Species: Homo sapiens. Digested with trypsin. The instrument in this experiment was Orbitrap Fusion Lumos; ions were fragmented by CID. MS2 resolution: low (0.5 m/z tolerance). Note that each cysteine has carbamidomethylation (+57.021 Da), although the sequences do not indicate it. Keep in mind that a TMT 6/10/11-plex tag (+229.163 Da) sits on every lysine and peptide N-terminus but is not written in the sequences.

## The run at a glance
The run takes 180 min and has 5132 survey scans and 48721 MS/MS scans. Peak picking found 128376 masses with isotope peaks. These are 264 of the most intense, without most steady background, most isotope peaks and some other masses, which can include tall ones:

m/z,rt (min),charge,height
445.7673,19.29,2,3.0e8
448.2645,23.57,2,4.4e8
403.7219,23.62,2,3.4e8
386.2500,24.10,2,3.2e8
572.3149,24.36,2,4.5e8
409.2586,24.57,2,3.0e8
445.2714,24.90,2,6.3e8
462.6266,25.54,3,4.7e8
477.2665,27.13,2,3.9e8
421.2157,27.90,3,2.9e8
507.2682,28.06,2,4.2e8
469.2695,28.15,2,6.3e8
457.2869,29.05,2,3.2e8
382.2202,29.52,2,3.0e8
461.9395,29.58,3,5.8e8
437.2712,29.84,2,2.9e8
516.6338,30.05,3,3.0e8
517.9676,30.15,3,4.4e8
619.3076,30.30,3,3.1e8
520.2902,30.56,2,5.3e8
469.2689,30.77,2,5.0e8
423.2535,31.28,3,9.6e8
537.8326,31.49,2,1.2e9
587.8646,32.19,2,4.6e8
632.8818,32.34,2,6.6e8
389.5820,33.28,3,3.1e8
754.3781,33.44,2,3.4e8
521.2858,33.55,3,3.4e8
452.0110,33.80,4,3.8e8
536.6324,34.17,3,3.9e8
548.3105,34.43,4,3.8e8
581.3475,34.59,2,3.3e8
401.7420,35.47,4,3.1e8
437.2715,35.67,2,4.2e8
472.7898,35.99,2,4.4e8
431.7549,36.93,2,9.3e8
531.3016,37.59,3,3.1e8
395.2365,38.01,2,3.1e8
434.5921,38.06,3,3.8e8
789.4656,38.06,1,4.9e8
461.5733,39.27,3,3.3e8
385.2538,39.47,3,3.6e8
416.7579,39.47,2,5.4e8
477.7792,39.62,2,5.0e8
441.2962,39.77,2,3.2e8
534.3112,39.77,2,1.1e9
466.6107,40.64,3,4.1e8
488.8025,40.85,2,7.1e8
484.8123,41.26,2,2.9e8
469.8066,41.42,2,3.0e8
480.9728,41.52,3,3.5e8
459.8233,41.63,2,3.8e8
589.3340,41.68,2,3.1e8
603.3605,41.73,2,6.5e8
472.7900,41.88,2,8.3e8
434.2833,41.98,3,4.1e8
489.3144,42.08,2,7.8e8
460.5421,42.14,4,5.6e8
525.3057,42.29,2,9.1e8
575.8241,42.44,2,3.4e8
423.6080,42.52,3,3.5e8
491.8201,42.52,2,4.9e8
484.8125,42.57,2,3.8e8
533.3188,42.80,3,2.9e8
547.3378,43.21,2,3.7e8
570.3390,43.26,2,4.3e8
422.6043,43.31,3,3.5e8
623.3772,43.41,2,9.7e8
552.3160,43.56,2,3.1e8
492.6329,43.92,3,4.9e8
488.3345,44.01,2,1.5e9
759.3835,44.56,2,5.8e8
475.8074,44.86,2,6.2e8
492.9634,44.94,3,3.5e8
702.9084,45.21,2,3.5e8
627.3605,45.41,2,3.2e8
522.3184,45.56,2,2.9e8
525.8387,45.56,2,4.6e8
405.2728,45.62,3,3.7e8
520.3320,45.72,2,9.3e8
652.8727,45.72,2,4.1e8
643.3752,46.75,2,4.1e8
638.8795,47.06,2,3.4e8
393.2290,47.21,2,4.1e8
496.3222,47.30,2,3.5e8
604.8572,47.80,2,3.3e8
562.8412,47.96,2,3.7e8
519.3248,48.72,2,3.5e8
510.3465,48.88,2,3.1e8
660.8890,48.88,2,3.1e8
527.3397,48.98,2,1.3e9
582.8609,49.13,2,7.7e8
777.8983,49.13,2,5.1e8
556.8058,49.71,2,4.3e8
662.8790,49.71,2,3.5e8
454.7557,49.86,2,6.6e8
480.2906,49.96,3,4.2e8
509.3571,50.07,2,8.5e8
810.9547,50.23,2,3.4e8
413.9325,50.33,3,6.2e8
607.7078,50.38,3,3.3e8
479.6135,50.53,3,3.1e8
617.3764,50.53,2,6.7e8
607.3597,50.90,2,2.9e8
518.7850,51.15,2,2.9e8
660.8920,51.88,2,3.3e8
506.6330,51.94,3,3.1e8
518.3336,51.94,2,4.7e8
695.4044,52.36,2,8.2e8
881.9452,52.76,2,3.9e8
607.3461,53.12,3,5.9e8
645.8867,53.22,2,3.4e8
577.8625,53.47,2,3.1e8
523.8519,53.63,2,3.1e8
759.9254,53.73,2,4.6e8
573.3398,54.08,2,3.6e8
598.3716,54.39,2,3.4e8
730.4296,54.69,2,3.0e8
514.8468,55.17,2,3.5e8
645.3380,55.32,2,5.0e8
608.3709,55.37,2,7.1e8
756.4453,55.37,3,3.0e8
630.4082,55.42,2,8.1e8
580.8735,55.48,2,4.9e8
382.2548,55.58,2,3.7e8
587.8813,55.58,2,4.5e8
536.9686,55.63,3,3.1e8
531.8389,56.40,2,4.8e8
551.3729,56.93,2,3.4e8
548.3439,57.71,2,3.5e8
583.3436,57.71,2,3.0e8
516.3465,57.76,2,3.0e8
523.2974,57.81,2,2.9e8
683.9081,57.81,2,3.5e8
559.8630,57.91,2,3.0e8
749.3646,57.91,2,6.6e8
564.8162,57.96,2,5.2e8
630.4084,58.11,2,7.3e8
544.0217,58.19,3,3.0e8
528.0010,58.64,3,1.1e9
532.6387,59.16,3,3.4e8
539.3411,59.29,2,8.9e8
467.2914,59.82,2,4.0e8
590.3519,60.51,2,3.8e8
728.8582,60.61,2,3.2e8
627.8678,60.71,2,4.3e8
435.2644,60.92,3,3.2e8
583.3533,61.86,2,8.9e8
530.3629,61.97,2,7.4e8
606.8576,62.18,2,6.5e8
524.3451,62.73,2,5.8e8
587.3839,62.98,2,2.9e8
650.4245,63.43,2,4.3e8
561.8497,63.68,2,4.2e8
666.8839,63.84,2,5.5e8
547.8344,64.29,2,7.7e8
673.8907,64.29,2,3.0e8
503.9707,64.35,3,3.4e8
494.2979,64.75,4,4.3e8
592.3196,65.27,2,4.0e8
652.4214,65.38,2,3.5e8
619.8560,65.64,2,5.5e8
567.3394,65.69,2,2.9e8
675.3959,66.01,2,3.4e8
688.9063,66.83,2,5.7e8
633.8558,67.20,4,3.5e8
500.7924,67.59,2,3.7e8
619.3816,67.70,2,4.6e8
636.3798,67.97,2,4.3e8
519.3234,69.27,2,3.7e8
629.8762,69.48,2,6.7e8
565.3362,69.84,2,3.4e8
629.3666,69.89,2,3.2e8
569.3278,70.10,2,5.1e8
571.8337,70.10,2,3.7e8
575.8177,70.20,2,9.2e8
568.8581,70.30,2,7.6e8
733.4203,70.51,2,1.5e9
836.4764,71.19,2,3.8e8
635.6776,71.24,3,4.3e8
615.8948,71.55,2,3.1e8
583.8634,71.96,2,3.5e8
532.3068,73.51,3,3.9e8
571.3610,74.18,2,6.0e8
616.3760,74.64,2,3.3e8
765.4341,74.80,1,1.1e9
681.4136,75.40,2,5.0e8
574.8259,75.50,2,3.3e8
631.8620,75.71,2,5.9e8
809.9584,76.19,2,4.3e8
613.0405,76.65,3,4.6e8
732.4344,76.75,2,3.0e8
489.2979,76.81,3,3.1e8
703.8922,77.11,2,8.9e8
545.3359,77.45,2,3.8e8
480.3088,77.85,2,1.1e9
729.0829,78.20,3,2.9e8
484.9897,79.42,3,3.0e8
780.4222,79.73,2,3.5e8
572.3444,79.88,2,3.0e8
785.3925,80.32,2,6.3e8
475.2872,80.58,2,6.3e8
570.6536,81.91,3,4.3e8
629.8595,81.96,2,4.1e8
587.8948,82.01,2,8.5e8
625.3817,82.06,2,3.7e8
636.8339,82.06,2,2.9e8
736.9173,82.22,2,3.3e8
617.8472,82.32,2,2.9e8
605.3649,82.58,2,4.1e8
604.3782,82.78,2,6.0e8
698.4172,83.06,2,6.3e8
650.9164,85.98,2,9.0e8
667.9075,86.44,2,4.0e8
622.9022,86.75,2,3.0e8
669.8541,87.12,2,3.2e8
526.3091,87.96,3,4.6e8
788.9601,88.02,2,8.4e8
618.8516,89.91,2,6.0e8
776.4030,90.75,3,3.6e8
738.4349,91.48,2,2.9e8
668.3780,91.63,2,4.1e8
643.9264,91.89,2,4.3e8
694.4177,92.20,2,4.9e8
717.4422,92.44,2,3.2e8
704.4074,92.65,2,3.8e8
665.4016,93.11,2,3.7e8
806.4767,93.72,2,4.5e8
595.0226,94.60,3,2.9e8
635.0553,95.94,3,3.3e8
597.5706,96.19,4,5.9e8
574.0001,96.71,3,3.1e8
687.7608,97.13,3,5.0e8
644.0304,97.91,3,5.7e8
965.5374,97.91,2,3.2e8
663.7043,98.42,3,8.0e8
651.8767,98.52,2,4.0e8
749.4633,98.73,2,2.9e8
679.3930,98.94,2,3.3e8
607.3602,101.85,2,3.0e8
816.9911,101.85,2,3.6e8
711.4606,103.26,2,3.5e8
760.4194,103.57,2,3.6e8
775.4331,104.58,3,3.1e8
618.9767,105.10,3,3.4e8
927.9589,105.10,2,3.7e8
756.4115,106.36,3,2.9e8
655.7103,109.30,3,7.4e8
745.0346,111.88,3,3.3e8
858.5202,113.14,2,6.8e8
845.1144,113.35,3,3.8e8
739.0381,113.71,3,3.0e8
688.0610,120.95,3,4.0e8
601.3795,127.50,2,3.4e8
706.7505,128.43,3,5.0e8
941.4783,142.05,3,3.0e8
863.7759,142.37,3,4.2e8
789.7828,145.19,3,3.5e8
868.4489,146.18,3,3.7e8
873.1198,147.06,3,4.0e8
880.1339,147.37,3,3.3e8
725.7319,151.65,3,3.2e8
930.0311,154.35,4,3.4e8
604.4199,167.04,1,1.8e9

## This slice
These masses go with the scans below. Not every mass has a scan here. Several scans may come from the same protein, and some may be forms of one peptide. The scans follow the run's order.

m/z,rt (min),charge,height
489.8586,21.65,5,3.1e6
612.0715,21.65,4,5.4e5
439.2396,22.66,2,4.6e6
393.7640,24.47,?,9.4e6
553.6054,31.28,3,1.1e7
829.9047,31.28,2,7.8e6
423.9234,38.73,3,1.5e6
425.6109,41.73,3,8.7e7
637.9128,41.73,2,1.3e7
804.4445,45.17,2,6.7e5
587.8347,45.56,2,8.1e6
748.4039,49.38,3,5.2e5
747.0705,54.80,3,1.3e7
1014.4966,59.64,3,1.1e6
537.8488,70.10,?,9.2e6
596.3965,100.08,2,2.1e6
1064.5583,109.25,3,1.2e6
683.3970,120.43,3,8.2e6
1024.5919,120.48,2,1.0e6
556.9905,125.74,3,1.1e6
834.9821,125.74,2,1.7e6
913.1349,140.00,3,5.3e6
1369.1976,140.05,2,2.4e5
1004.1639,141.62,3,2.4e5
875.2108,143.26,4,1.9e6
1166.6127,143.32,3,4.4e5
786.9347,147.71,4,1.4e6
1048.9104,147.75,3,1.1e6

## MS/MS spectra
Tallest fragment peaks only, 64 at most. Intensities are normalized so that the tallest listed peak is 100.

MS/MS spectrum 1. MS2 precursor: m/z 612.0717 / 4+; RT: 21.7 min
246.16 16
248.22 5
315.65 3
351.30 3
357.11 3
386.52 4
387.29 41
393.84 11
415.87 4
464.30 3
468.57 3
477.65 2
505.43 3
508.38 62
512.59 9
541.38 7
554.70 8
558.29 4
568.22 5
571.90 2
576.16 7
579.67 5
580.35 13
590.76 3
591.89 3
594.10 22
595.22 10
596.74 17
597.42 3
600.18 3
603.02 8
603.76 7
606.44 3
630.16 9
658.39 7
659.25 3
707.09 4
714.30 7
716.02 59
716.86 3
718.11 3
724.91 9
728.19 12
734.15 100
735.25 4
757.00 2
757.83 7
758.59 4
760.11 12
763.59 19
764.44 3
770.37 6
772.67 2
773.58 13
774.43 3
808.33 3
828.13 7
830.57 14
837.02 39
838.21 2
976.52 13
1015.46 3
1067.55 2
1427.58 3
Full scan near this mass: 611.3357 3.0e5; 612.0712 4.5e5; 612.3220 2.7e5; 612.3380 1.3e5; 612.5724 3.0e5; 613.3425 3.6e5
Peptide: KADGPPGPHDGGDRPSAEAR
Confidence in the match: confident, 99%
Other possibilities: -
Peak assignments:
| m/z | ion |
|---|---|
| 246.16 | y2 |
| 315.65 | y6^2+ |
| 357.11 | y3-18 |
| 387.29 | b3^2+ |
| 393.84 | y7^2+ |
| 415.87 | b4^2+ |
| 464.30 | b5^2+ |
| 508.38 | y10^2+ |
| 512.59 | b6^2+ |
| 541.38 | b7^2+ |
| 596.74 | y18^3+ |
| 630.16 | y6 |
| 716.02 | b10^2+ |
| 728.19 | b18-18^3+ |
| 734.15 | b18^3+ |
| 760.11 | y15^2+ |
| 773.58 | b3 |
| 774.43 | b3 isotope |
| 808.33 | y16^2+ |
| 830.57 | b4 or b13^2+ |
| 837.02 | y17^2+ |
| 1015.46 | y10 |

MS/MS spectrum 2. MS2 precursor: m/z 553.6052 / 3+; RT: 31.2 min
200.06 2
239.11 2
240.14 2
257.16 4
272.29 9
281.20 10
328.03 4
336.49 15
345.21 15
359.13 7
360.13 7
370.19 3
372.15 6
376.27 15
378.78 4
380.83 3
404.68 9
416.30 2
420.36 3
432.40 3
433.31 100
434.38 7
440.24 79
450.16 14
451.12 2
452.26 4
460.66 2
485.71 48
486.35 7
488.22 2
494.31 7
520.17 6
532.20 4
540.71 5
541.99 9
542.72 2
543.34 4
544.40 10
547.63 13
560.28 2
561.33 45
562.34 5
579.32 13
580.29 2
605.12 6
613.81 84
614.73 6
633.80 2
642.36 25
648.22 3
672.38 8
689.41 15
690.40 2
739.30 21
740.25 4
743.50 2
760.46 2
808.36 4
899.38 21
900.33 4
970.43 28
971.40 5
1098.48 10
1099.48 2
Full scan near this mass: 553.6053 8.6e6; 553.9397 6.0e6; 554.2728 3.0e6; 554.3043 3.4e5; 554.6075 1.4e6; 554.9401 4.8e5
Peptide: DAYCCAQQGK
Confidence in the match: confident, 99%
Other possibilities: -
Peak assignments:
| m/z | ion |
|---|---|
| 281.20 | y3^2+ |
| 345.21 | b1 |
| 376.27 | y1 |
| 380.83 | y5^2+ |
| 416.30 | b2 |
| 433.31 | y2 |
| 434.38 | y2 isotope |
| 450.16 | b5^2+ |
| 460.66 | y6^2+ |
| 485.71 | b6^2+ |
| 543.34 | y3-18 |
| 544.40 | y3-17 |
| 547.63 | precursor-18^3+ |
| 561.33 | y3 |
| 562.34 | y3 isotope |
| 579.32 | b3 |
| 580.29 | b3 isotope |
| 613.81 | b8^2+ |
| 642.36 | b9^2+ |
| 672.38 | y4-17 |
| 689.41 | y4 |
| 690.40 | y4 isotope |
| 739.30 | b4 |
| 740.25 | b4 isotope |
| 760.46 | y5 |
| 899.38 | b5 |
| 900.33 | b5 isotope |
| 970.43 | b6 |
| 971.40 | b6 isotope |
| 1098.48 | b7 |
| 1099.48 | b7 isotope |

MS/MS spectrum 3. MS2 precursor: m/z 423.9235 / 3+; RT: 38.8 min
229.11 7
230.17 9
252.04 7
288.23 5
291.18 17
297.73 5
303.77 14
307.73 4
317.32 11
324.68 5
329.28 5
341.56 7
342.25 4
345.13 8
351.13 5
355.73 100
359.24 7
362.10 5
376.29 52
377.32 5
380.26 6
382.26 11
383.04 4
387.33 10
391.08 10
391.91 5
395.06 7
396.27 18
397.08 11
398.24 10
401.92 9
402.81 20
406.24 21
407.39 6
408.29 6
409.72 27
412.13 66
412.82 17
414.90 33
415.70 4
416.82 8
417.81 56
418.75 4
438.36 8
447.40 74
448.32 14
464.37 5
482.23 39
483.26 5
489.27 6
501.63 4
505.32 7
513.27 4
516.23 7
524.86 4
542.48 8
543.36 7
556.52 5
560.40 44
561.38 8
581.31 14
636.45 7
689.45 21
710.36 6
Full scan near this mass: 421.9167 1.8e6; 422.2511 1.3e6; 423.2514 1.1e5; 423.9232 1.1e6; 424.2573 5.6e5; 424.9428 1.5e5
Peptide: DHVELAK
Confidence in the match: confident, 99%
Other possibilities: -
Peak assignments:
| m/z | ion |
|---|---|
| 291.18 | b3^2+ |
| 355.73 | b4^2+ |
| 359.24 | y1-17 |
| 376.29 | y1 |
| 377.32 | y1 isotope |
| 412.13 | b5^2+ |
| 447.40 | y2 |
| 448.32 | y2 isotope |
| 482.23 | b2 |
| 483.26 | b2 isotope |
| 560.40 | y3 |
| 561.38 | y3 isotope |
| 581.31 | b3 |
| 689.45 | y4 |
| 710.36 | b4 |

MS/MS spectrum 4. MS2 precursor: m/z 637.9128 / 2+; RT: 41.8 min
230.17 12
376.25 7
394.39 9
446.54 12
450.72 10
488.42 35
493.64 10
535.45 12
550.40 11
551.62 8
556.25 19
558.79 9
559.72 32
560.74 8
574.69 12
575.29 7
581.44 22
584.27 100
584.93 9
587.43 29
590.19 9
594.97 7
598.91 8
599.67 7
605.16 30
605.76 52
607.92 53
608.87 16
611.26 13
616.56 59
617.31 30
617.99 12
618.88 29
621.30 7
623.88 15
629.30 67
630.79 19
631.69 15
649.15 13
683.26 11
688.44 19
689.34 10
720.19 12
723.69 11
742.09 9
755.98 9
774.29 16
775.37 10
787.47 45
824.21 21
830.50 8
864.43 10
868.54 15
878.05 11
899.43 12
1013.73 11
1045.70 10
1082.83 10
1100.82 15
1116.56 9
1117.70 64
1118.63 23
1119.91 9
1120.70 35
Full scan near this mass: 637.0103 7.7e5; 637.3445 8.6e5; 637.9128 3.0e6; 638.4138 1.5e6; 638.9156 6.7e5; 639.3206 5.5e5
Peptide: KAELLSR
Confidence in the match: confident, 98%
Other possibilities: -
Peak assignments:
| m/z | ion |
|---|---|
| 488.42 | y4 |
| 587.43 | b1 |
| 629.30 | precursor-18^2+ |
| 688.44 | y6 |
| 689.34 | y6 isotope |
| 787.47 | b3 |
| 1013.73 | b5 |
| 1100.82 | b6 |

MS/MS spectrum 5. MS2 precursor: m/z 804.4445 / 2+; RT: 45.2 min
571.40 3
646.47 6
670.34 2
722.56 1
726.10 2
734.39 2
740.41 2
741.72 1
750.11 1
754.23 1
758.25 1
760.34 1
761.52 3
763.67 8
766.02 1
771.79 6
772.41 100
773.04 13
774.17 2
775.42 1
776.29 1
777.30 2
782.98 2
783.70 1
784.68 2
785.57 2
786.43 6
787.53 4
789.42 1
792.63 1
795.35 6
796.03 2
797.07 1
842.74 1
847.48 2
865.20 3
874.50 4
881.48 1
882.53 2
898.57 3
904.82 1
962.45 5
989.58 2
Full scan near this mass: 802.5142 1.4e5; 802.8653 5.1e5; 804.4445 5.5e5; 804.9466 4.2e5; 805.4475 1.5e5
Peptide: LM[Oxidation]EDLDRNK
Confidence in the match: fairly confident, 90%
Other possibilities: -
Peak assignments:
| m/z | ion |
|---|---|
| 646.47 | y3 |
| 734.39 | b4 |
| 761.52 | y4 |
| 874.50 | y5 |
| 962.45 | b6 |

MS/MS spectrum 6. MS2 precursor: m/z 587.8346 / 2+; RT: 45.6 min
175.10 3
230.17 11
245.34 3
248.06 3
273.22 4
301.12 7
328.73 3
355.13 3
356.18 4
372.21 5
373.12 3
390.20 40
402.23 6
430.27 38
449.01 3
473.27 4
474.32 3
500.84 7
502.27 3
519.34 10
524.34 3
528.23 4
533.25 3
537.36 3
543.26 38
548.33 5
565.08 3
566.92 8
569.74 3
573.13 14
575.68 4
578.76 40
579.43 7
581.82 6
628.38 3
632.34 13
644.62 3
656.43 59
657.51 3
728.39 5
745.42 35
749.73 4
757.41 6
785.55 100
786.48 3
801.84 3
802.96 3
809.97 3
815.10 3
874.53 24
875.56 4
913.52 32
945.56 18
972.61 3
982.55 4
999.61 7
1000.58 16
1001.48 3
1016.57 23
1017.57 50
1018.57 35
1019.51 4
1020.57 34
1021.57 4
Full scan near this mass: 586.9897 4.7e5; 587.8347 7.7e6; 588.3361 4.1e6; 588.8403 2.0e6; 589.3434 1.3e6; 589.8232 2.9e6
Peptide: AELLEQSR
Confidence in the match: confident, 99%
Other possibilities: -
Peak assignments:
| m/z | ion |
|---|---|
| 175.10 | y1 |
| 273.22 | a1 |
| 301.12 | b1 |
| 372.21 | y3-18 |
| 390.20 | y3 |
| 402.23 | a2 |
| 430.27 | b2 |
| 502.27 | y4-17 |
| 519.34 | y4 |
| 543.26 | b3 |
| 578.76 | precursor-18^2+ |
| 628.38 | a4 |
| 632.34 | y5 |
| 656.43 | b4 |
| 657.51 | b4 isotope |
| 728.39 | y6-17 |
| 745.42 | y6 |
| 785.55 | b5 |
| 786.48 | b5 isotope |
| 874.53 | y7 |
| 875.56 | y7 isotope |
| 913.52 | b6 |
| 972.61 | a7 |
| 982.55 | b7-18 |
| 1000.58 | b7 |
| 1001.48 | b7 isotope |

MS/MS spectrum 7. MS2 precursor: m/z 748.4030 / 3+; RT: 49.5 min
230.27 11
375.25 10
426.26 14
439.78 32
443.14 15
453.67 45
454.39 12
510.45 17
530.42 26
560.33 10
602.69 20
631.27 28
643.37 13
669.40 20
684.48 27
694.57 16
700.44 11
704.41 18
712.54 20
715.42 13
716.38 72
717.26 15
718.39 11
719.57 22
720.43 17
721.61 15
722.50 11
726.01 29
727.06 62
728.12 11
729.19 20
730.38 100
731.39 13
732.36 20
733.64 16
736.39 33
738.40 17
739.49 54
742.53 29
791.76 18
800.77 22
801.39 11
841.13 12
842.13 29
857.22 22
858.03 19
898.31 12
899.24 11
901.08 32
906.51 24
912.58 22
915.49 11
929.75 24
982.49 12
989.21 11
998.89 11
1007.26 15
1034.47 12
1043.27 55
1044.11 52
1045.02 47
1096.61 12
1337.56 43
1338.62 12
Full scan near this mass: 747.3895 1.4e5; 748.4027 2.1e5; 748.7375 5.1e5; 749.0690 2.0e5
Peptide: W[Trp->Kynurenin]KEPGSGGPQNLSGPGGR
Confidence in the match: fairly confident, 90%
Other possibilities: -
Peak assignments:
| m/z | ion |
|---|---|
| 426.26 | y5-17 |
| 443.14 | y5 |
| 453.67 | b3^2+ |
| 530.42 | y6 |
| 631.27 | b8^2+ |
| 643.37 | y7 |
| 669.40 | y15^2+ |
| 742.53 | precursor-18^3+ |
| 800.77 | b11^2+ |
| 901.08 | b13^2+ |
| 906.51 | b3 |
| 912.58 | y17^2+ |
| 929.75 | b14^2+ |
| 982.49 | y10 |
| 1096.61 | y12 |
| 1337.56 | y15 |
| 1338.62 | y15 isotope |

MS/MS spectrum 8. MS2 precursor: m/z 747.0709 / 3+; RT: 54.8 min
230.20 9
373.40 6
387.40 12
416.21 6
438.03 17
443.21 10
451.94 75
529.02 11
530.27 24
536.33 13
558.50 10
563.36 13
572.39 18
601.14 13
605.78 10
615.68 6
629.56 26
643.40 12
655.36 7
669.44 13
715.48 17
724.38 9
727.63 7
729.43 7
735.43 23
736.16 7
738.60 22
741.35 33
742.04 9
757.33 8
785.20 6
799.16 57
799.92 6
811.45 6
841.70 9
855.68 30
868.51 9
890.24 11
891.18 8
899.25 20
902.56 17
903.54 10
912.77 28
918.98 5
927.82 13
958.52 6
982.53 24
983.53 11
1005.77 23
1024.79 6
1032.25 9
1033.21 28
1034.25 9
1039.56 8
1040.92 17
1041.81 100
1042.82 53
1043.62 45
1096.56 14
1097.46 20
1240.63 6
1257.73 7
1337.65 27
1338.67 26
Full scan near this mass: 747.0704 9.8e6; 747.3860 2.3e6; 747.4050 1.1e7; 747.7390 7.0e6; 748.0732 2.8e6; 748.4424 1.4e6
Against scan 7, this peptide measures about 4.00 Da lighter. Recurring here: scan 7's y5, y6, y7, y10, y12, y15 and y17^2+. Shifted by that mass, divided by the ion's charge: scan 7's b3 to 902.56, b3^2+ to 451.94, b8^2+ to 629.56, b11^2+ to 799.16, b13^2+ to 899.25.
Peptide: WKEPGSGGPQNLSGPGGR
Confidence in the match: confident, 99%
Other possibilities: -
Peak assignments:
| m/z | ion |
|---|---|
| 387.40 | b2^2+ |
| 416.21 | b1 |
| 443.21 | y5 |
| 451.94 | b3^2+ |
| 529.02 | b5^2+ |
| 530.27 | y6 |
| 572.39 | b6^2+ |
| 601.14 | b7^2+ |
| 629.56 | b8^2+ |
| 643.40 | y7 |
| 741.35 | precursor-18^3+ |
| 742.04 | b10^2+ |
| 757.33 | y8 |
| 799.16 | b11^2+ |
| 855.68 | b12^2+ |
| 899.25 | b13^2+ |
| 902.56 | b3 |
| 903.54 | b3 isotope |
| 912.77 | y17^2+ |
| 927.82 | b14^2+ |
| 982.53 | y10 |
| 983.53 | y10 isotope |
| 1033.21 | b17^2+ |
| 1039.56 | y11 |
| 1096.56 | y12 |
| 1257.73 | b8 |
| 1337.65 | y15 |
| 1338.67 | y15 isotope |

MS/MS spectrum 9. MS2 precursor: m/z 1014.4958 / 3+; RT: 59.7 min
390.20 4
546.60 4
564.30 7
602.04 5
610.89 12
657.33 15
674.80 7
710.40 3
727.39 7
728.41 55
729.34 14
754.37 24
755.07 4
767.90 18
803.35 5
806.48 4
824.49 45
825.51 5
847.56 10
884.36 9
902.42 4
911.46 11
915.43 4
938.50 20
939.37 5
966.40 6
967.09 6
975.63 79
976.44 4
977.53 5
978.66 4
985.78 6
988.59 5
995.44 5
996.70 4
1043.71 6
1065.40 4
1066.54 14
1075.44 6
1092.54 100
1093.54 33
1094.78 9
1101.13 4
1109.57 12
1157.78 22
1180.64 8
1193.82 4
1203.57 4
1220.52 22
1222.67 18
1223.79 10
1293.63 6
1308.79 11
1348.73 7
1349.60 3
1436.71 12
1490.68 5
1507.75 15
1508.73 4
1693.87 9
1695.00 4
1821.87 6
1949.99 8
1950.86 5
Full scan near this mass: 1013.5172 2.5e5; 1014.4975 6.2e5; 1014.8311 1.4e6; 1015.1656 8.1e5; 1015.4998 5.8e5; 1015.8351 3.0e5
Peptide: GNQGAAPIQNQQAWQQPGNPYSSSQR
Confidence in the match: confident, 99%
Other possibilities: -
Peak assignments:
| m/z | ion |
|---|---|
| 390.20 | y3 |
| 564.30 | y5 |
| 610.89 | y11^2+ |
| 657.33 | b5 |
| 674.80 | y12^2+ |
| 710.40 | b6-18 |
| 727.39 | y6 |
| 728.41 | b6 |
| 729.34 | b6 isotope |
| 754.37 | b13^2+ |
| 767.90 | y13^2+ |
| 803.35 | y14^2+ |
| 824.49 | y7 |
| 847.56 | b14^2+ |
| 902.42 | b15-18^2+ |
| 911.46 | b15^2+ |
| 938.50 | b8 or y8 |
| 966.40 | b16-18^2+ |
| 975.63 | b16^2+ |
| 977.53 | y9-18 |
| 978.66 | y9-18 isotope |
| 988.59 | y17^2+ |
| 995.44 | y9 |
| 1066.54 | b9 |
| 1075.44 | y10-17 |
| 1092.54 | y10 |
| 1093.54 | y10 isotope |
| 1157.78 | y20^2+ |
| 1180.64 | b10 |
| 1203.57 | y11-17 |
| 1220.52 | y11 |
| 1308.79 | b11 |
| 1348.73 | y12 |
| 1349.60 | y12 isotope |
| 1436.71 | b12 |
| 1507.75 | b13 |
| 1508.73 | b13 isotope |
| 1693.87 | b14 |
| 1695.00 | b14 isotope |
| 1821.87 | b15 |
| 1949.99 | b16 |
| 1950.86 | b16 isotope |

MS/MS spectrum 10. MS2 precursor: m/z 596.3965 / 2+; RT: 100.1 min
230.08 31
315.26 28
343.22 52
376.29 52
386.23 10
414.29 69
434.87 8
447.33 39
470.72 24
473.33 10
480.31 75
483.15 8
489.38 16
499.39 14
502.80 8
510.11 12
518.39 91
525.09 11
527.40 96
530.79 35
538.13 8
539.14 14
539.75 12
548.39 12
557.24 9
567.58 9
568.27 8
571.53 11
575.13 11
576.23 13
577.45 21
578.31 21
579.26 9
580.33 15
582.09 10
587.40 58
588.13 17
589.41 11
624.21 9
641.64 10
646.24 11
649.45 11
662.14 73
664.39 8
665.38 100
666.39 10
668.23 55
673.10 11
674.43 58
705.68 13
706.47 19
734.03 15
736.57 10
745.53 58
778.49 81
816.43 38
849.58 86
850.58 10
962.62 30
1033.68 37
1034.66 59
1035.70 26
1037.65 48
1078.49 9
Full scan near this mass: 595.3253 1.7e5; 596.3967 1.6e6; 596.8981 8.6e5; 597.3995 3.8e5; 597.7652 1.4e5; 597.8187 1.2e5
Peptide: LALFAAK
Confidence in the match: confident, 99%
Other possibilities: -
Peak assignments:
| m/z | ion |
|---|---|
| 315.26 | a1 |
| 343.22 | b1 |
| 376.29 | y1 |
| 386.23 | a2 |
| 414.29 | b2 |
| 447.33 | y2 |
| 499.39 | a3 |
| 518.39 | y3 |
| 527.40 | b3 |
| 587.40 | precursor-18^2+ |
| 665.38 | y4 |
| 666.39 | y4 isotope |
| 674.43 | b4 |
| 745.53 | b5 |
| 778.49 | y5 |
| 816.43 | b6 |
| 849.58 | y6 |
| 850.58 | y6 isotope |

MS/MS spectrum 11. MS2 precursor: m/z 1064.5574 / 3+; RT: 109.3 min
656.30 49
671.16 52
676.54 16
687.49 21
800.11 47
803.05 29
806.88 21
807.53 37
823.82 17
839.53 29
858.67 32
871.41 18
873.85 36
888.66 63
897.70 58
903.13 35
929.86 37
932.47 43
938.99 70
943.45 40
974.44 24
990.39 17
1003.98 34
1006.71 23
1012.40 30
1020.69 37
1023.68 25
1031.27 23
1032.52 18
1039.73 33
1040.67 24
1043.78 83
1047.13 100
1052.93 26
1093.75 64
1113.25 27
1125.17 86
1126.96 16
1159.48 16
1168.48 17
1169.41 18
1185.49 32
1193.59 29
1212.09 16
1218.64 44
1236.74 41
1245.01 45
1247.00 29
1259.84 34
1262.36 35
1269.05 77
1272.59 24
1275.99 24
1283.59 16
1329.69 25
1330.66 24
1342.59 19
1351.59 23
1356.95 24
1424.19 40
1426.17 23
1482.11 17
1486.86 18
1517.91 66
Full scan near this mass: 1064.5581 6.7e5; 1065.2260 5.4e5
Peptide: TDKYGFLGGSQYSGSLESSIPVDVAR
Confidence in the match: confident, 99%
Other possibilities: -
Peak assignments:
| m/z | ion |
|---|---|
| 656.30 | y6 |
| 671.16 | b8^2+ |
| 806.88 | b11^2+ |
| 839.53 | y8-17 |
| 888.66 | b12^2+ |
| 932.47 | b13^2+ |
| 943.45 | y9 |
| 1003.98 | b15^2+ |
| 1023.68 | b5 |
| 1125.17 | b17^2+ |
| 1168.48 | b18^2+ or y11-17 |
| 1185.49 | y11 |
| 1212.09 | b19^2+ |
| 1269.05 | b20^2+ |
| 1272.59 | y12 |
| 1283.59 | b7 |
| 1329.69 | y13 |
| 1330.66 | y13 isotope |
| 1424.19 | b23^2+ |

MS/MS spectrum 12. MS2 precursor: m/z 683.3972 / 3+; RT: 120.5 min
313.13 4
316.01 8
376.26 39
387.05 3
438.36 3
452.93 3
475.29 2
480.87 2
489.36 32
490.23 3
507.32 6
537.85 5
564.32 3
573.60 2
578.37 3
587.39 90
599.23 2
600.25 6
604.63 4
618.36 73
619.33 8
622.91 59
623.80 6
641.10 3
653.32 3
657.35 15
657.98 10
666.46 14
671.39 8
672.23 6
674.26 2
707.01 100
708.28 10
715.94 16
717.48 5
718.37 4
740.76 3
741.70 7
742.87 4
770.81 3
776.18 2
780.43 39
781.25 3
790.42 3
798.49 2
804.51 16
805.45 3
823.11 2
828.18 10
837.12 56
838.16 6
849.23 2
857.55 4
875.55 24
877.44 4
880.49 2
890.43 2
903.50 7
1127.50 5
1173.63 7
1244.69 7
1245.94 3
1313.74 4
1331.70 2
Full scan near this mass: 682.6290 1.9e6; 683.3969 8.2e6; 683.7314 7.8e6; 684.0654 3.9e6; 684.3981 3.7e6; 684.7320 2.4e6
Peptide: GAVFEGLGNVASVELK
Confidence in the match: confident, 99%
Other possibilities: -
Peak assignments:
| m/z | ion |
|---|---|
| 376.26 | y1 |
| 438.36 | y6^2+ |
| 480.87 | b8^2+ |
| 489.36 | y2 |
| 490.23 | y2 isotope |
| 537.85 | b9^2+ |
| 587.39 | b10^2+ |
| 618.36 | y3 |
| 619.33 | y3 isotope |
| 622.91 | b11^2+ |
| 657.35 | b12-18^2+ |
| 666.46 | b12^2+ |
| 707.01 | b13-18^2+ |
| 715.94 | b13^2+ |
| 717.48 | y4 |
| 780.43 | b14^2+ |
| 790.42 | b6 |
| 804.51 | y5 |
| 805.45 | y5 isotope |
| 828.18 | b15-18^2+ |
| 837.12 | b15^2+ |
| 857.55 | y6-18 |
| 875.55 | y6 |
| 903.50 | b7 |
| 1173.63 | b10 |
| 1244.69 | b11 |
| 1313.74 | b12-18 |
| 1331.70 | b12 |

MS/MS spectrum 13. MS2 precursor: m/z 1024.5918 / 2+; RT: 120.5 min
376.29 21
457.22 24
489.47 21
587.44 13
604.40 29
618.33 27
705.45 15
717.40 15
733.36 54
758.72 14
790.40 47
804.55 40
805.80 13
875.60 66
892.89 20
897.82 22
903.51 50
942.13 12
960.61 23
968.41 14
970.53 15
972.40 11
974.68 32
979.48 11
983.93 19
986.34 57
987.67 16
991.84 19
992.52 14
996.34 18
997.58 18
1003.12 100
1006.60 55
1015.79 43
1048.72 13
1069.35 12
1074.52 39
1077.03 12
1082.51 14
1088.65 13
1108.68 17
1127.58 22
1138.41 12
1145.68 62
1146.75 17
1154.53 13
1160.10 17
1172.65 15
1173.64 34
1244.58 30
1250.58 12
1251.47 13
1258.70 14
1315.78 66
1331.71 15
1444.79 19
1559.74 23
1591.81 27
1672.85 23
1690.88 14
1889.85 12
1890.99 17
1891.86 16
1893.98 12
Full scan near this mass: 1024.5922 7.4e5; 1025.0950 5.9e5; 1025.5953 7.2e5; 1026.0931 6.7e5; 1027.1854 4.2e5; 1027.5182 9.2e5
Same neutral mass as scan 12, at another charge and at about the same time. Shared peaks include that scan's b11, b12, y1, y2, y3, y4, y5 and y6.
Peptide: GAVFEGLGNVASVELK
Confidence in the match: confident, 99%
Other possibilities: -
Peak assignments:
| m/z | ion |
|---|---|
| 376.29 | y1 |
| 457.22 | b3 |
| 489.47 | y2 |
| 604.40 | b4 |
| 618.33 | y3 |
| 705.45 | a5 |
| 717.40 | y4 |
| 733.36 | b5 |
| 790.40 | b6 |
| 804.55 | y5 |
| 875.60 | y6 |
| 903.51 | b7 |
| 960.61 | b8 |
| 974.68 | y7 |
| 1015.79 | precursor-18^2+ |
| 1074.52 | b9 |
| 1088.65 | y8 |
| 1127.58 | y9-18 |
| 1145.68 | y9 |
| 1146.75 | y9 isotope |
| 1173.64 | b10 |
| 1244.58 | b11 |
| 1258.70 | y10 |
| 1315.78 | y11 |
| 1331.71 | b12 |
| 1444.79 | y12 |
| 1559.74 | b14 |
| 1591.81 | y13 |
| 1672.85 | b15 |
| 1690.88 | y14 |

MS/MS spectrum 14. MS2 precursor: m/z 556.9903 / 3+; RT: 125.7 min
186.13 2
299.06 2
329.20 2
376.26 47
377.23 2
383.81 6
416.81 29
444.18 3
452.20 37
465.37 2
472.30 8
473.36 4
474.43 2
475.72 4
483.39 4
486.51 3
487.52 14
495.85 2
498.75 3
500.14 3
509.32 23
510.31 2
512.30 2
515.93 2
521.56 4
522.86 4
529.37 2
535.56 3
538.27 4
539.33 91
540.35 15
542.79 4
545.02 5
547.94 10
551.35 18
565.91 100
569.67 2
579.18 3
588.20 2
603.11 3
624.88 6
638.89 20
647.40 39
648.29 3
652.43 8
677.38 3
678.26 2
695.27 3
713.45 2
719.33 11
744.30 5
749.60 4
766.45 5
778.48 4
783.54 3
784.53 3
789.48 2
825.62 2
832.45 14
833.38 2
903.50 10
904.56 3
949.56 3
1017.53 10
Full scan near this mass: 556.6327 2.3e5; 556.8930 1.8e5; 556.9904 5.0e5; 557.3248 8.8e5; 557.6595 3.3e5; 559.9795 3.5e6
Peptide: INMMLANLYK
Confidence in the match: confident, 99%
Other possibilities: -
Peak assignments:
| m/z | ion |
|---|---|
| 376.26 | y1 |
| 377.23 | y1 isotope |
| 383.81 | y4^2+ |
| 416.81 | b5^2+ |
| 452.20 | b6^2+ |
| 475.72 | y6^2+ |
| 509.32 | b7^2+ |
| 539.33 | y2 |
| 540.35 | y2 isotope |
| 551.35 | precursor-18^3+ |
| 565.91 | b8^2+ |
| 647.40 | b9^2+ |
| 652.43 | y3 |
| 719.33 | b4 |
| 766.45 | y4 |
| 832.45 | b5 |
| 833.38 | b5 isotope |
| 903.50 | b6 |
| 904.56 | b6 isotope |
| 1017.53 | b7 |

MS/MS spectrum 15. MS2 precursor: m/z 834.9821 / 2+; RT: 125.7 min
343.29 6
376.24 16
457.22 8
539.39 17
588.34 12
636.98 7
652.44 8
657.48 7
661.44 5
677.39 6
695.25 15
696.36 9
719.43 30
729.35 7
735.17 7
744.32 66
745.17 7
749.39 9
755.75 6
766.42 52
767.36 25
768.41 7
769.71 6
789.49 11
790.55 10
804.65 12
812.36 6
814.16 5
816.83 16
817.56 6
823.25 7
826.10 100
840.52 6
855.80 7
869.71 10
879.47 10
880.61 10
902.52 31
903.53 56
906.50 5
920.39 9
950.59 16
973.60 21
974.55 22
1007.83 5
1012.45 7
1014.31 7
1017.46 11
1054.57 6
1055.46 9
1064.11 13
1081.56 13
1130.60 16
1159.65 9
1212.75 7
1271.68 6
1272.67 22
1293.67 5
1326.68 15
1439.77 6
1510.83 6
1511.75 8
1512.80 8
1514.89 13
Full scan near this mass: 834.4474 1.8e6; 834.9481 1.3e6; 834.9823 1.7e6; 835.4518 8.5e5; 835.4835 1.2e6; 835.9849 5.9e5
The same neutral mass as scan 14, in a different charge state and at about the same time. The peaks in common include scan 14's b4, b6, b7, y1, y2, y3 and y4.
Peptide: INMMLANLYK
Confidence in the match: fairly confident, 95%
Other possibilities: -
Peak assignments:
| m/z | ion |
|---|---|
| 343.29 | b1 |
| 376.24 | y1 |
| 457.22 | b2 |
| 539.39 | y2 |
| 588.34 | b3 |
| 652.44 | y3 |
| 719.43 | b4 |
| 749.39 | y4-17 |
| 766.42 | y4 |
| 767.36 | y4 isotope |
| 826.10 | precursor-18^2+ |
| 903.53 | b6 |
| 950.59 | y6 |
| 1017.46 | b7 |
| 1081.56 | y7 |
| 1130.60 | b8 |
| 1212.75 | y8 |
| 1293.67 | b9 |
| 1326.68 | y9 |

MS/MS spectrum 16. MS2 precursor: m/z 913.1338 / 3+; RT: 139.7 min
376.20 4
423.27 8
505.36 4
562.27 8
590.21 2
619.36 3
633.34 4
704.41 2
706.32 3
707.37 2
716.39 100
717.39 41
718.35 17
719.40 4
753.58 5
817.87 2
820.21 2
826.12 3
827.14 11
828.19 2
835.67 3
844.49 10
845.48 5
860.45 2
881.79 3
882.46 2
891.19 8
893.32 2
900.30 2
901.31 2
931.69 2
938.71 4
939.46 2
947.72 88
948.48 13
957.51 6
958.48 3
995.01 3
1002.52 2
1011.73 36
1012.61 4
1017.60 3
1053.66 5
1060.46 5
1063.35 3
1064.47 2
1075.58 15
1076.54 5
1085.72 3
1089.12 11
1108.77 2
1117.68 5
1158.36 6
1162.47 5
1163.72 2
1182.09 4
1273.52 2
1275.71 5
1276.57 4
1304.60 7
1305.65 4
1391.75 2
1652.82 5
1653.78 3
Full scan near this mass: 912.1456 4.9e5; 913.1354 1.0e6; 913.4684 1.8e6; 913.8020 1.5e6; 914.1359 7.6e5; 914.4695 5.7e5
Peptide: LSCQPM[Oxidation]LSLDDFQLQPPVTFR
Confidence in the match: confident, 99%
Other possibilities: -
Peak assignments:
| m/z | ion |
|---|---|
| 423.27 | y3 |
| 505.36 | y4-17 |
| 562.27 | a3 |
| 590.21 | b3 |
| 619.36 | y5 |
| 716.39 | y6 |
| 717.39 | y6 isotope |
| 753.58 | b11^2+ |
| 827.14 | b12^2+ |
| 844.49 | y7 |
| 845.48 | y7 isotope |
| 891.19 | b13^2+ |
| 947.72 | b14^2+ |
| 957.51 | y8 |
| 958.48 | y8 isotope |
| 1011.73 | b15^2+ |
| 1075.58 | b7 |
| 1076.54 | b7 isotope |
| 1085.72 | y9 |
| 1162.47 | b8 |
| 1275.71 | b9 |
| 1276.57 | b9 isotope |
| 1652.82 | b12 |
| 1653.78 | b12 isotope |

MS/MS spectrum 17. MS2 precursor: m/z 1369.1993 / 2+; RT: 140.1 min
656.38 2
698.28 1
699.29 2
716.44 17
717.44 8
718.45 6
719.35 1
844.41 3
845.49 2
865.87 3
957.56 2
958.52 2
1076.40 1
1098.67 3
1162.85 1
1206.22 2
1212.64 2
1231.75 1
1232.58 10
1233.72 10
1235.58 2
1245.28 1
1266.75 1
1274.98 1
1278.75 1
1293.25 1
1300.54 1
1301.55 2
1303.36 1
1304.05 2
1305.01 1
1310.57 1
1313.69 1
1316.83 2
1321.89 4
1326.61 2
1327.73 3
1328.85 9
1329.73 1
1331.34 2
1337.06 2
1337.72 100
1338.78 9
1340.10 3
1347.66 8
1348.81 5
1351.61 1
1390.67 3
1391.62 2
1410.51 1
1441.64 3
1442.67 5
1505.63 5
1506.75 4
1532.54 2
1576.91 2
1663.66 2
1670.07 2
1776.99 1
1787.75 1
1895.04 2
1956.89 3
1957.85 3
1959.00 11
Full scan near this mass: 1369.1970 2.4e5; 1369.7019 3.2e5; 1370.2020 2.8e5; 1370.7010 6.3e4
Peptide: LSCQPM[Oxidation]LSLDDFQLQPPVTFR
Confidence in the match: fairly confident, 90%
Other possibilities: -
Peak assignments:
| m/z | ion |
|---|---|
| 699.29 | y6-17 |
| 716.44 | y6 |
| 717.44 | y6 isotope |
| 844.41 | y7 |
| 1232.58 | y10 |
| 1347.66 | y11 |
| 1348.81 | y11 isotope |
| 1390.67 | b10 |
| 1391.62 | b10 isotope |
| 1505.63 | b11 |
| 1506.75 | b11 isotope |

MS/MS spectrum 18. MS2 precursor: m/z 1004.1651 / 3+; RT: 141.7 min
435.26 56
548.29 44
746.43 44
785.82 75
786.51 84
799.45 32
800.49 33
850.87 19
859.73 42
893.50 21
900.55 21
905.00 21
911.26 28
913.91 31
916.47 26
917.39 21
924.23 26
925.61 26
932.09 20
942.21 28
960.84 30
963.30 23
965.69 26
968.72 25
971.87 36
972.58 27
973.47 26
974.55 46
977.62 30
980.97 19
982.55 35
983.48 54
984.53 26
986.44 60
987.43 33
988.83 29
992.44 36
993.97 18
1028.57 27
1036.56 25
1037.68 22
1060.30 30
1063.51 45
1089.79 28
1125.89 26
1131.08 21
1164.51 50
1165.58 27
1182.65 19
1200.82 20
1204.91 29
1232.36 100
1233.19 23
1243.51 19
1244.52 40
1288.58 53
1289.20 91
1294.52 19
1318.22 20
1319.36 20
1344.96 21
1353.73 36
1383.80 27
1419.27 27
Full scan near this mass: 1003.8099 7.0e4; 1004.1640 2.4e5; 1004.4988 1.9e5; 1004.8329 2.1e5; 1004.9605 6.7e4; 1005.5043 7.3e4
Peptide: ELLTLTQGEENLFETGDDEVIEMR
Confidence in the match: fairly confident, 90%
Other possibilities: -
Peak assignments:
| m/z | ion |
|---|---|
| 435.26 | y3 |
| 548.29 | y4 |
| 785.82 | b12^2+ |
| 799.45 | b5 |
| 859.73 | b13^2+ |
| 900.55 | b6 |
| 924.23 | b14^2+ |
| 963.30 | y16^2+ |
| 965.69 | b15-18^2+ |
| 974.55 | b15^2+ |
| 993.97 | b16-18^2+ |
| 1028.57 | b7 |
| 1063.51 | y9 |
| 1164.51 | y10 |
| 1165.58 | y10 isotope |
| 1182.65 | b19^2+ |
| 1232.36 | b20^2+ |
| 1288.58 | b21^2+ |

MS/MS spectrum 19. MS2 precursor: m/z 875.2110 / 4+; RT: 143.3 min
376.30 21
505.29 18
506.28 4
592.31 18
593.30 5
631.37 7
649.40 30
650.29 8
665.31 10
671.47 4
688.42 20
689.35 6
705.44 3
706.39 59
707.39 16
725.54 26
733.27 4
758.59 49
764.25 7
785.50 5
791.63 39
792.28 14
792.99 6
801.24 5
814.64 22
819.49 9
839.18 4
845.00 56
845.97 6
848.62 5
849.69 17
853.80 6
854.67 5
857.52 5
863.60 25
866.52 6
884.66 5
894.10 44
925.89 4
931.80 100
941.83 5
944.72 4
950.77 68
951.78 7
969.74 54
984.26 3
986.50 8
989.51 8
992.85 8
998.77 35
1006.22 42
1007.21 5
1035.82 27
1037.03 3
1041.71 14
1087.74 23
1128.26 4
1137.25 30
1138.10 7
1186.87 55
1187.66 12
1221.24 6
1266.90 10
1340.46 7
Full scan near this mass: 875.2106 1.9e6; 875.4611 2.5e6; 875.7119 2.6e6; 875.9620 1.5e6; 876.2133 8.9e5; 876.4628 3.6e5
Peptide: LLPETVTIDSERNPSEYVVCFLGGSEK
Confidence in the match: confident, 98%
Other possibilities: -
Peak assignments:
| m/z | ion |
|---|---|
| 376.30 | y1 |
| 505.29 | y2 |
| 506.28 | y2 isotope |
| 592.31 | y3 |
| 593.30 | y3 isotope |
| 631.37 | y4-18 |
| 649.40 | y4 |
| 650.29 | y4 isotope |
| 688.42 | y5-18 |
| 706.39 | y5 |
| 707.39 | y5 isotope |
| 819.49 | y6 |
| 849.69 | b13^2+ |
| 1006.22 | b16^2+ |
| 1087.74 | b17^2+ |
| 1137.25 | b18^2+ |
| 1186.87 | b19^2+ |
| 1266.90 | b20^2+ |

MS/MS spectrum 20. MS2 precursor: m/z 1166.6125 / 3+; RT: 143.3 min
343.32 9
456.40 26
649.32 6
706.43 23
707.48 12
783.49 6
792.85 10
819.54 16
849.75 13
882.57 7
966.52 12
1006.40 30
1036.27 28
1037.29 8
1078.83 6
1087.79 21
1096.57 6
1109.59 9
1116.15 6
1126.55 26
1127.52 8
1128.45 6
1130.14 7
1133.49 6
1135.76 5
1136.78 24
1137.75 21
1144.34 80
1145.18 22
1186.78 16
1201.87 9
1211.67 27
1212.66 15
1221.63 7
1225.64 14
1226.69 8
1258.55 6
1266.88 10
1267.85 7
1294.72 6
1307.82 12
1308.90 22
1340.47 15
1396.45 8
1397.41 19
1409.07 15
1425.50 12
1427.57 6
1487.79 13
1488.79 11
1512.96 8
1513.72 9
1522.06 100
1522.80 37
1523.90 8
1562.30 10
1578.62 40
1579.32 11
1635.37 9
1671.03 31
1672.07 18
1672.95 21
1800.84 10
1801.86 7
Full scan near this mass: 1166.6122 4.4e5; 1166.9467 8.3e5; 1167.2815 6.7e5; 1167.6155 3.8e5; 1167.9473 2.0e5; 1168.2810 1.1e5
The same neutral mass as scan 19, at another charge and at about the same time. Recurring here: scan 19's b13^2+, b16^2+, b17^2+, b19^2+, b20^2+, y4, y5 and y6.
Peptide: LLPETVTIDSERNPSEYVVCFLGGSEK
Confidence in the match: confident, 99%
Other possibilities: -
Peak assignments:
| m/z | ion |
|---|---|
| 343.32 | b1 |
| 456.40 | b2 |
| 649.32 | y4 |
| 706.43 | y5 |
| 707.48 | y5 isotope |
| 783.49 | b5 |
| 819.54 | y6 |
| 849.75 | b13^2+ |
| 882.57 | b6 |
| 966.52 | y7 |
| 1006.40 | b16^2+ |
| 1036.27 | y16^2+ |
| 1087.79 | b17^2+ |
| 1096.57 | b8 |
| 1109.59 | y8-17 |
| 1126.55 | y8 |
| 1127.52 | y8 isotope |
| 1144.34 | y18^2+ |
| 1186.78 | b19^2+ |
| 1201.87 | y19^2+ |
| 1211.67 | b9 |
| 1212.66 | b9 isotope |
| 1225.64 | y9 |
| 1226.69 | y9 isotope |
| 1266.88 | b20^2+ |
| 1308.90 | y21^2+ |
| 1340.47 | b21^2+ |
| 1409.07 | y23^2+ |
| 1425.50 | b23^2+ |
| 1487.79 | y11 |
| 1488.79 | y11 isotope |
| 1512.96 | y25-18^2+ |
| 1522.06 | y25^2+ |
| 1578.62 | y26^2+ |
| 1800.84 | y14 |
| 1801.86 | y14 isotope |

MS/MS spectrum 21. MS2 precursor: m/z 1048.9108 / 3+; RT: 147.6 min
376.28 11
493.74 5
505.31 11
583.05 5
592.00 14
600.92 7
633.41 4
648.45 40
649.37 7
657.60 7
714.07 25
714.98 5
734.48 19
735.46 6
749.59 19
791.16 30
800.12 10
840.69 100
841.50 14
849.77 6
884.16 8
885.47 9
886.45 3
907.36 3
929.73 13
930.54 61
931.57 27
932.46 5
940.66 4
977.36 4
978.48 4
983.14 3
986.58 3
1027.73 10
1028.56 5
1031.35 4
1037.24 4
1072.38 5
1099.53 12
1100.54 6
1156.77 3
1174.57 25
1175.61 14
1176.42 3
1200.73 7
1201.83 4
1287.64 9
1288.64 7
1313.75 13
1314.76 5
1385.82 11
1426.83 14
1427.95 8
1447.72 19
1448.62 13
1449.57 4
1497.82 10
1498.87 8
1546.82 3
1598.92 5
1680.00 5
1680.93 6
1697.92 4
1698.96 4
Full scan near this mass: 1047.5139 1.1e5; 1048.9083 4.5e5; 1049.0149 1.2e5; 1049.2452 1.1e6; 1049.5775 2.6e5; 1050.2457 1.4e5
Peptide: TLGANAQTLTLLATVCLEDPVTQEK
Confidence in the match: confident, 99%
Other possibilities: -
Peak assignments:
| m/z | ion |
|---|---|
| 376.28 | y1 |
| 505.31 | y2 |
| 633.41 | y3 |
| 714.07 | b12^2+ |
| 734.48 | y4 |
| 735.46 | y4 isotope |
| 749.59 | b13^2+ |
| 791.16 | b14-18^2+ |
| 800.12 | b14^2+ |
| 840.69 | b15-18^2+ |
| 885.47 | b7 |
| 886.45 | b7 isotope |
| 929.73 | b16^2+ |
| 930.54 | y6 |
| 931.57 | y6 isotope |
| 986.58 | b8 |
| 1099.53 | b9 |
| 1100.54 | b9 isotope |
| 1174.57 | y8 |
| 1175.61 | y8 isotope |
| 1200.73 | b10 |
| 1201.83 | b10 isotope |
| 1287.64 | y9 |
| 1288.64 | y9 isotope |
| 1313.75 | b11 |
| 1314.76 | b11 isotope |
| 1426.83 | b12 |
| 1427.95 | b12 isotope |
| 1447.72 | y10 |
| 1448.62 | y10 isotope |
| 1497.82 | b13 |
| 1498.87 | b13 isotope |
| 1546.82 | y11 |
| 1598.92 | b14 |
| 1680.00 | b15-18 |
| 1680.93 | b15-17 |
| 1697.92 | b15 |
| 1698.96 | b15 isotope |

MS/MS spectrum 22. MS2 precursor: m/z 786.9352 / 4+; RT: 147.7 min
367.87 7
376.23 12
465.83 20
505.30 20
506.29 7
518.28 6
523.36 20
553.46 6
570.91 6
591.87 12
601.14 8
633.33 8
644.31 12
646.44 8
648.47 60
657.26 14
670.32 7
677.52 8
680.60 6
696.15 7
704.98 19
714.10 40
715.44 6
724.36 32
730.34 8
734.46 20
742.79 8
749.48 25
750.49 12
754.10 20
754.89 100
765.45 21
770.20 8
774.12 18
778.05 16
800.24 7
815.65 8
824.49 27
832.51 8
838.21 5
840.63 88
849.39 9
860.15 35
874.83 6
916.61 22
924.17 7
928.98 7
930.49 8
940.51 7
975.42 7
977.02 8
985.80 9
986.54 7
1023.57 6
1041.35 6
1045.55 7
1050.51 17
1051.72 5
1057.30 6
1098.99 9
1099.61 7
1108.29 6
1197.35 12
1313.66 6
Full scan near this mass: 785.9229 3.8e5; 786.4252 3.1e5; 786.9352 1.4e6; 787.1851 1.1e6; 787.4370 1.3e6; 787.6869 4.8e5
Same neutral mass as scan 21, in a different charge state and at about the same time. The peaks in common include that scan's b12^2+, b13^2+, b14^2+, y1, y2, y3, y4 and y6.
Peptide: TLGANAQTLTLLATVCLEDPVTQEK
Confidence in the match: confident, 99%
Other possibilities: -
Peak assignments:
| m/z | ion |
|---|---|
| 367.87 | y4^2+ |
| 376.23 | y1 |
| 465.83 | y6^2+ |
| 505.30 | y2 |
| 506.29 | y2 isotope |
| 523.36 | y7^2+ |
| 633.33 | y3 |
| 644.31 | y9^2+ |
| 704.98 | b12-18^2+ |
| 714.10 | b12^2+ |
| 724.36 | y10^2+ |
| 734.46 | y4 |
| 749.48 | b13^2+ |
| 774.12 | y11^2+ |
| 800.24 | b14^2+ |
| 815.65 | y12-18^2+ or y5-18 |
| 824.49 | y12^2+ |
| 840.63 | b15-18^2+ |
| 849.39 | b15^2+ |
| 860.15 | y13^2+ |
| 916.61 | y14^2+ |
| 930.49 | y6 |
| 977.02 | b17-18^2+ |
| 986.54 | b8 |
| 1023.57 | y16^2+ |
| 1045.55 | y7 |
| 1050.51 | b18^2+ |
| 1098.99 | b19-18^2+ |
| 1099.61 | b9 |
| 1108.29 | b19^2+ |
| 1197.35 | b21-18^2+ |

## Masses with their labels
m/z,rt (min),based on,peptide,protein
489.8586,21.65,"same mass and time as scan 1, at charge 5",KADGPPGPHDGGDRPSAEAR,TBC1D10B
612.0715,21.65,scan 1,KADGPPGPHDGGDRPSAEAR,TBC1D10B
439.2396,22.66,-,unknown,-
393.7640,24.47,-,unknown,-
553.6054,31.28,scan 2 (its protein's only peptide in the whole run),DAYCCAQQGK,POLE4 (rests on one peptide)
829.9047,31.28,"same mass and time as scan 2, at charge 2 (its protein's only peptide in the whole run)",DAYCCAQQGK,POLE4 (rests on one peptide)
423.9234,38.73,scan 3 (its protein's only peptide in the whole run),DHVELAK,PTCD2 (rests on one peptide)
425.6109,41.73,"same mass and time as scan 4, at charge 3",KAELLSR,ANAPC7
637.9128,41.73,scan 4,KAELLSR,ANAPC7
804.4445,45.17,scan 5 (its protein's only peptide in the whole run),LM[Oxidation]EDLDRNK,S100A6 (rests on one peptide)
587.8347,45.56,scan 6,AELLEQSR,N4BP1
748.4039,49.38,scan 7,W[Trp->Kynurenin]KEPGSGGPQNLSGPGGR,SMG9
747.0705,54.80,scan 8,WKEPGSGGPQNLSGPGGR,SMG9
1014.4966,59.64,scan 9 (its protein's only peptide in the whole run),GNQGAAPIQNQQAWQQPGNPYSSSQR,CYSRT1 (rests on one peptide)
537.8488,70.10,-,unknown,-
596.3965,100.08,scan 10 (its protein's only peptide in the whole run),LALFAAK,SETMAR (rests on one peptide)
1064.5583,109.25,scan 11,TDKYGFLGGSQYSGSLESSIPVDVAR,TBC1D10B
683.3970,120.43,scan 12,GAVFEGLGNVASVELK,C17orf75
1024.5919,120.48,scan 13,GAVFEGLGNVASVELK,C17orf75
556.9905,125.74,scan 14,INMMLANLYK,ANAPC7
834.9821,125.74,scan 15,INMMLANLYK,ANAPC7
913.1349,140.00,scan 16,LSCQPM[Oxidation]LSLDDFQLQPPVTFR,NPM3
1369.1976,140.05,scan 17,LSCQPM[Oxidation]LSLDDFQLQPPVTFR,NPM3
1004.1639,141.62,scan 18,ELLTLTQGEENLFETGDDEVIEMR,N4BP1
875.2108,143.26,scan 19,LLPETVTIDSERNPSEYVVCFLGGSEK,C17orf75
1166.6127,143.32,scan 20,LLPETVTIDSERNPSEYVVCFLGGSEK,C17orf75
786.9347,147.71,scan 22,TLGANAQTLTLLATVCLEDPVTQEK,ANAPC7
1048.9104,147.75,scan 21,TLGANAQTLTLLATVCLEDPVTQEK,ANAPC7

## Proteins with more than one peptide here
- Scans 1 and 11: 2 peptides of TBC1 domain family member 10B (TBC1D10B, Q4KMP7). These scans cover residues 304-329 and 784-803 of its 808 residues.
- Scans 4, 14, 15, 21 and 22: 3 peptides of Anaphase-promoting complex subunit 7 (ANAPC7, Q9UJX3). These scans cover residues 137-146, 402-426 and 448-454 of its 565 residues.
- Scans 6 and 18: 2 peptides of NEDD4-binding protein 1 (N4BP1, O75113). These scans cover residues 17-24 and 185-208 of its 896 residues.
- Scans 12, 13, 19 and 20: 2 peptides of Protein Njmu-R1 (C17orf75, Q9HAS0). These scans cover residues 101-116 and 134-160 of its 396 residues.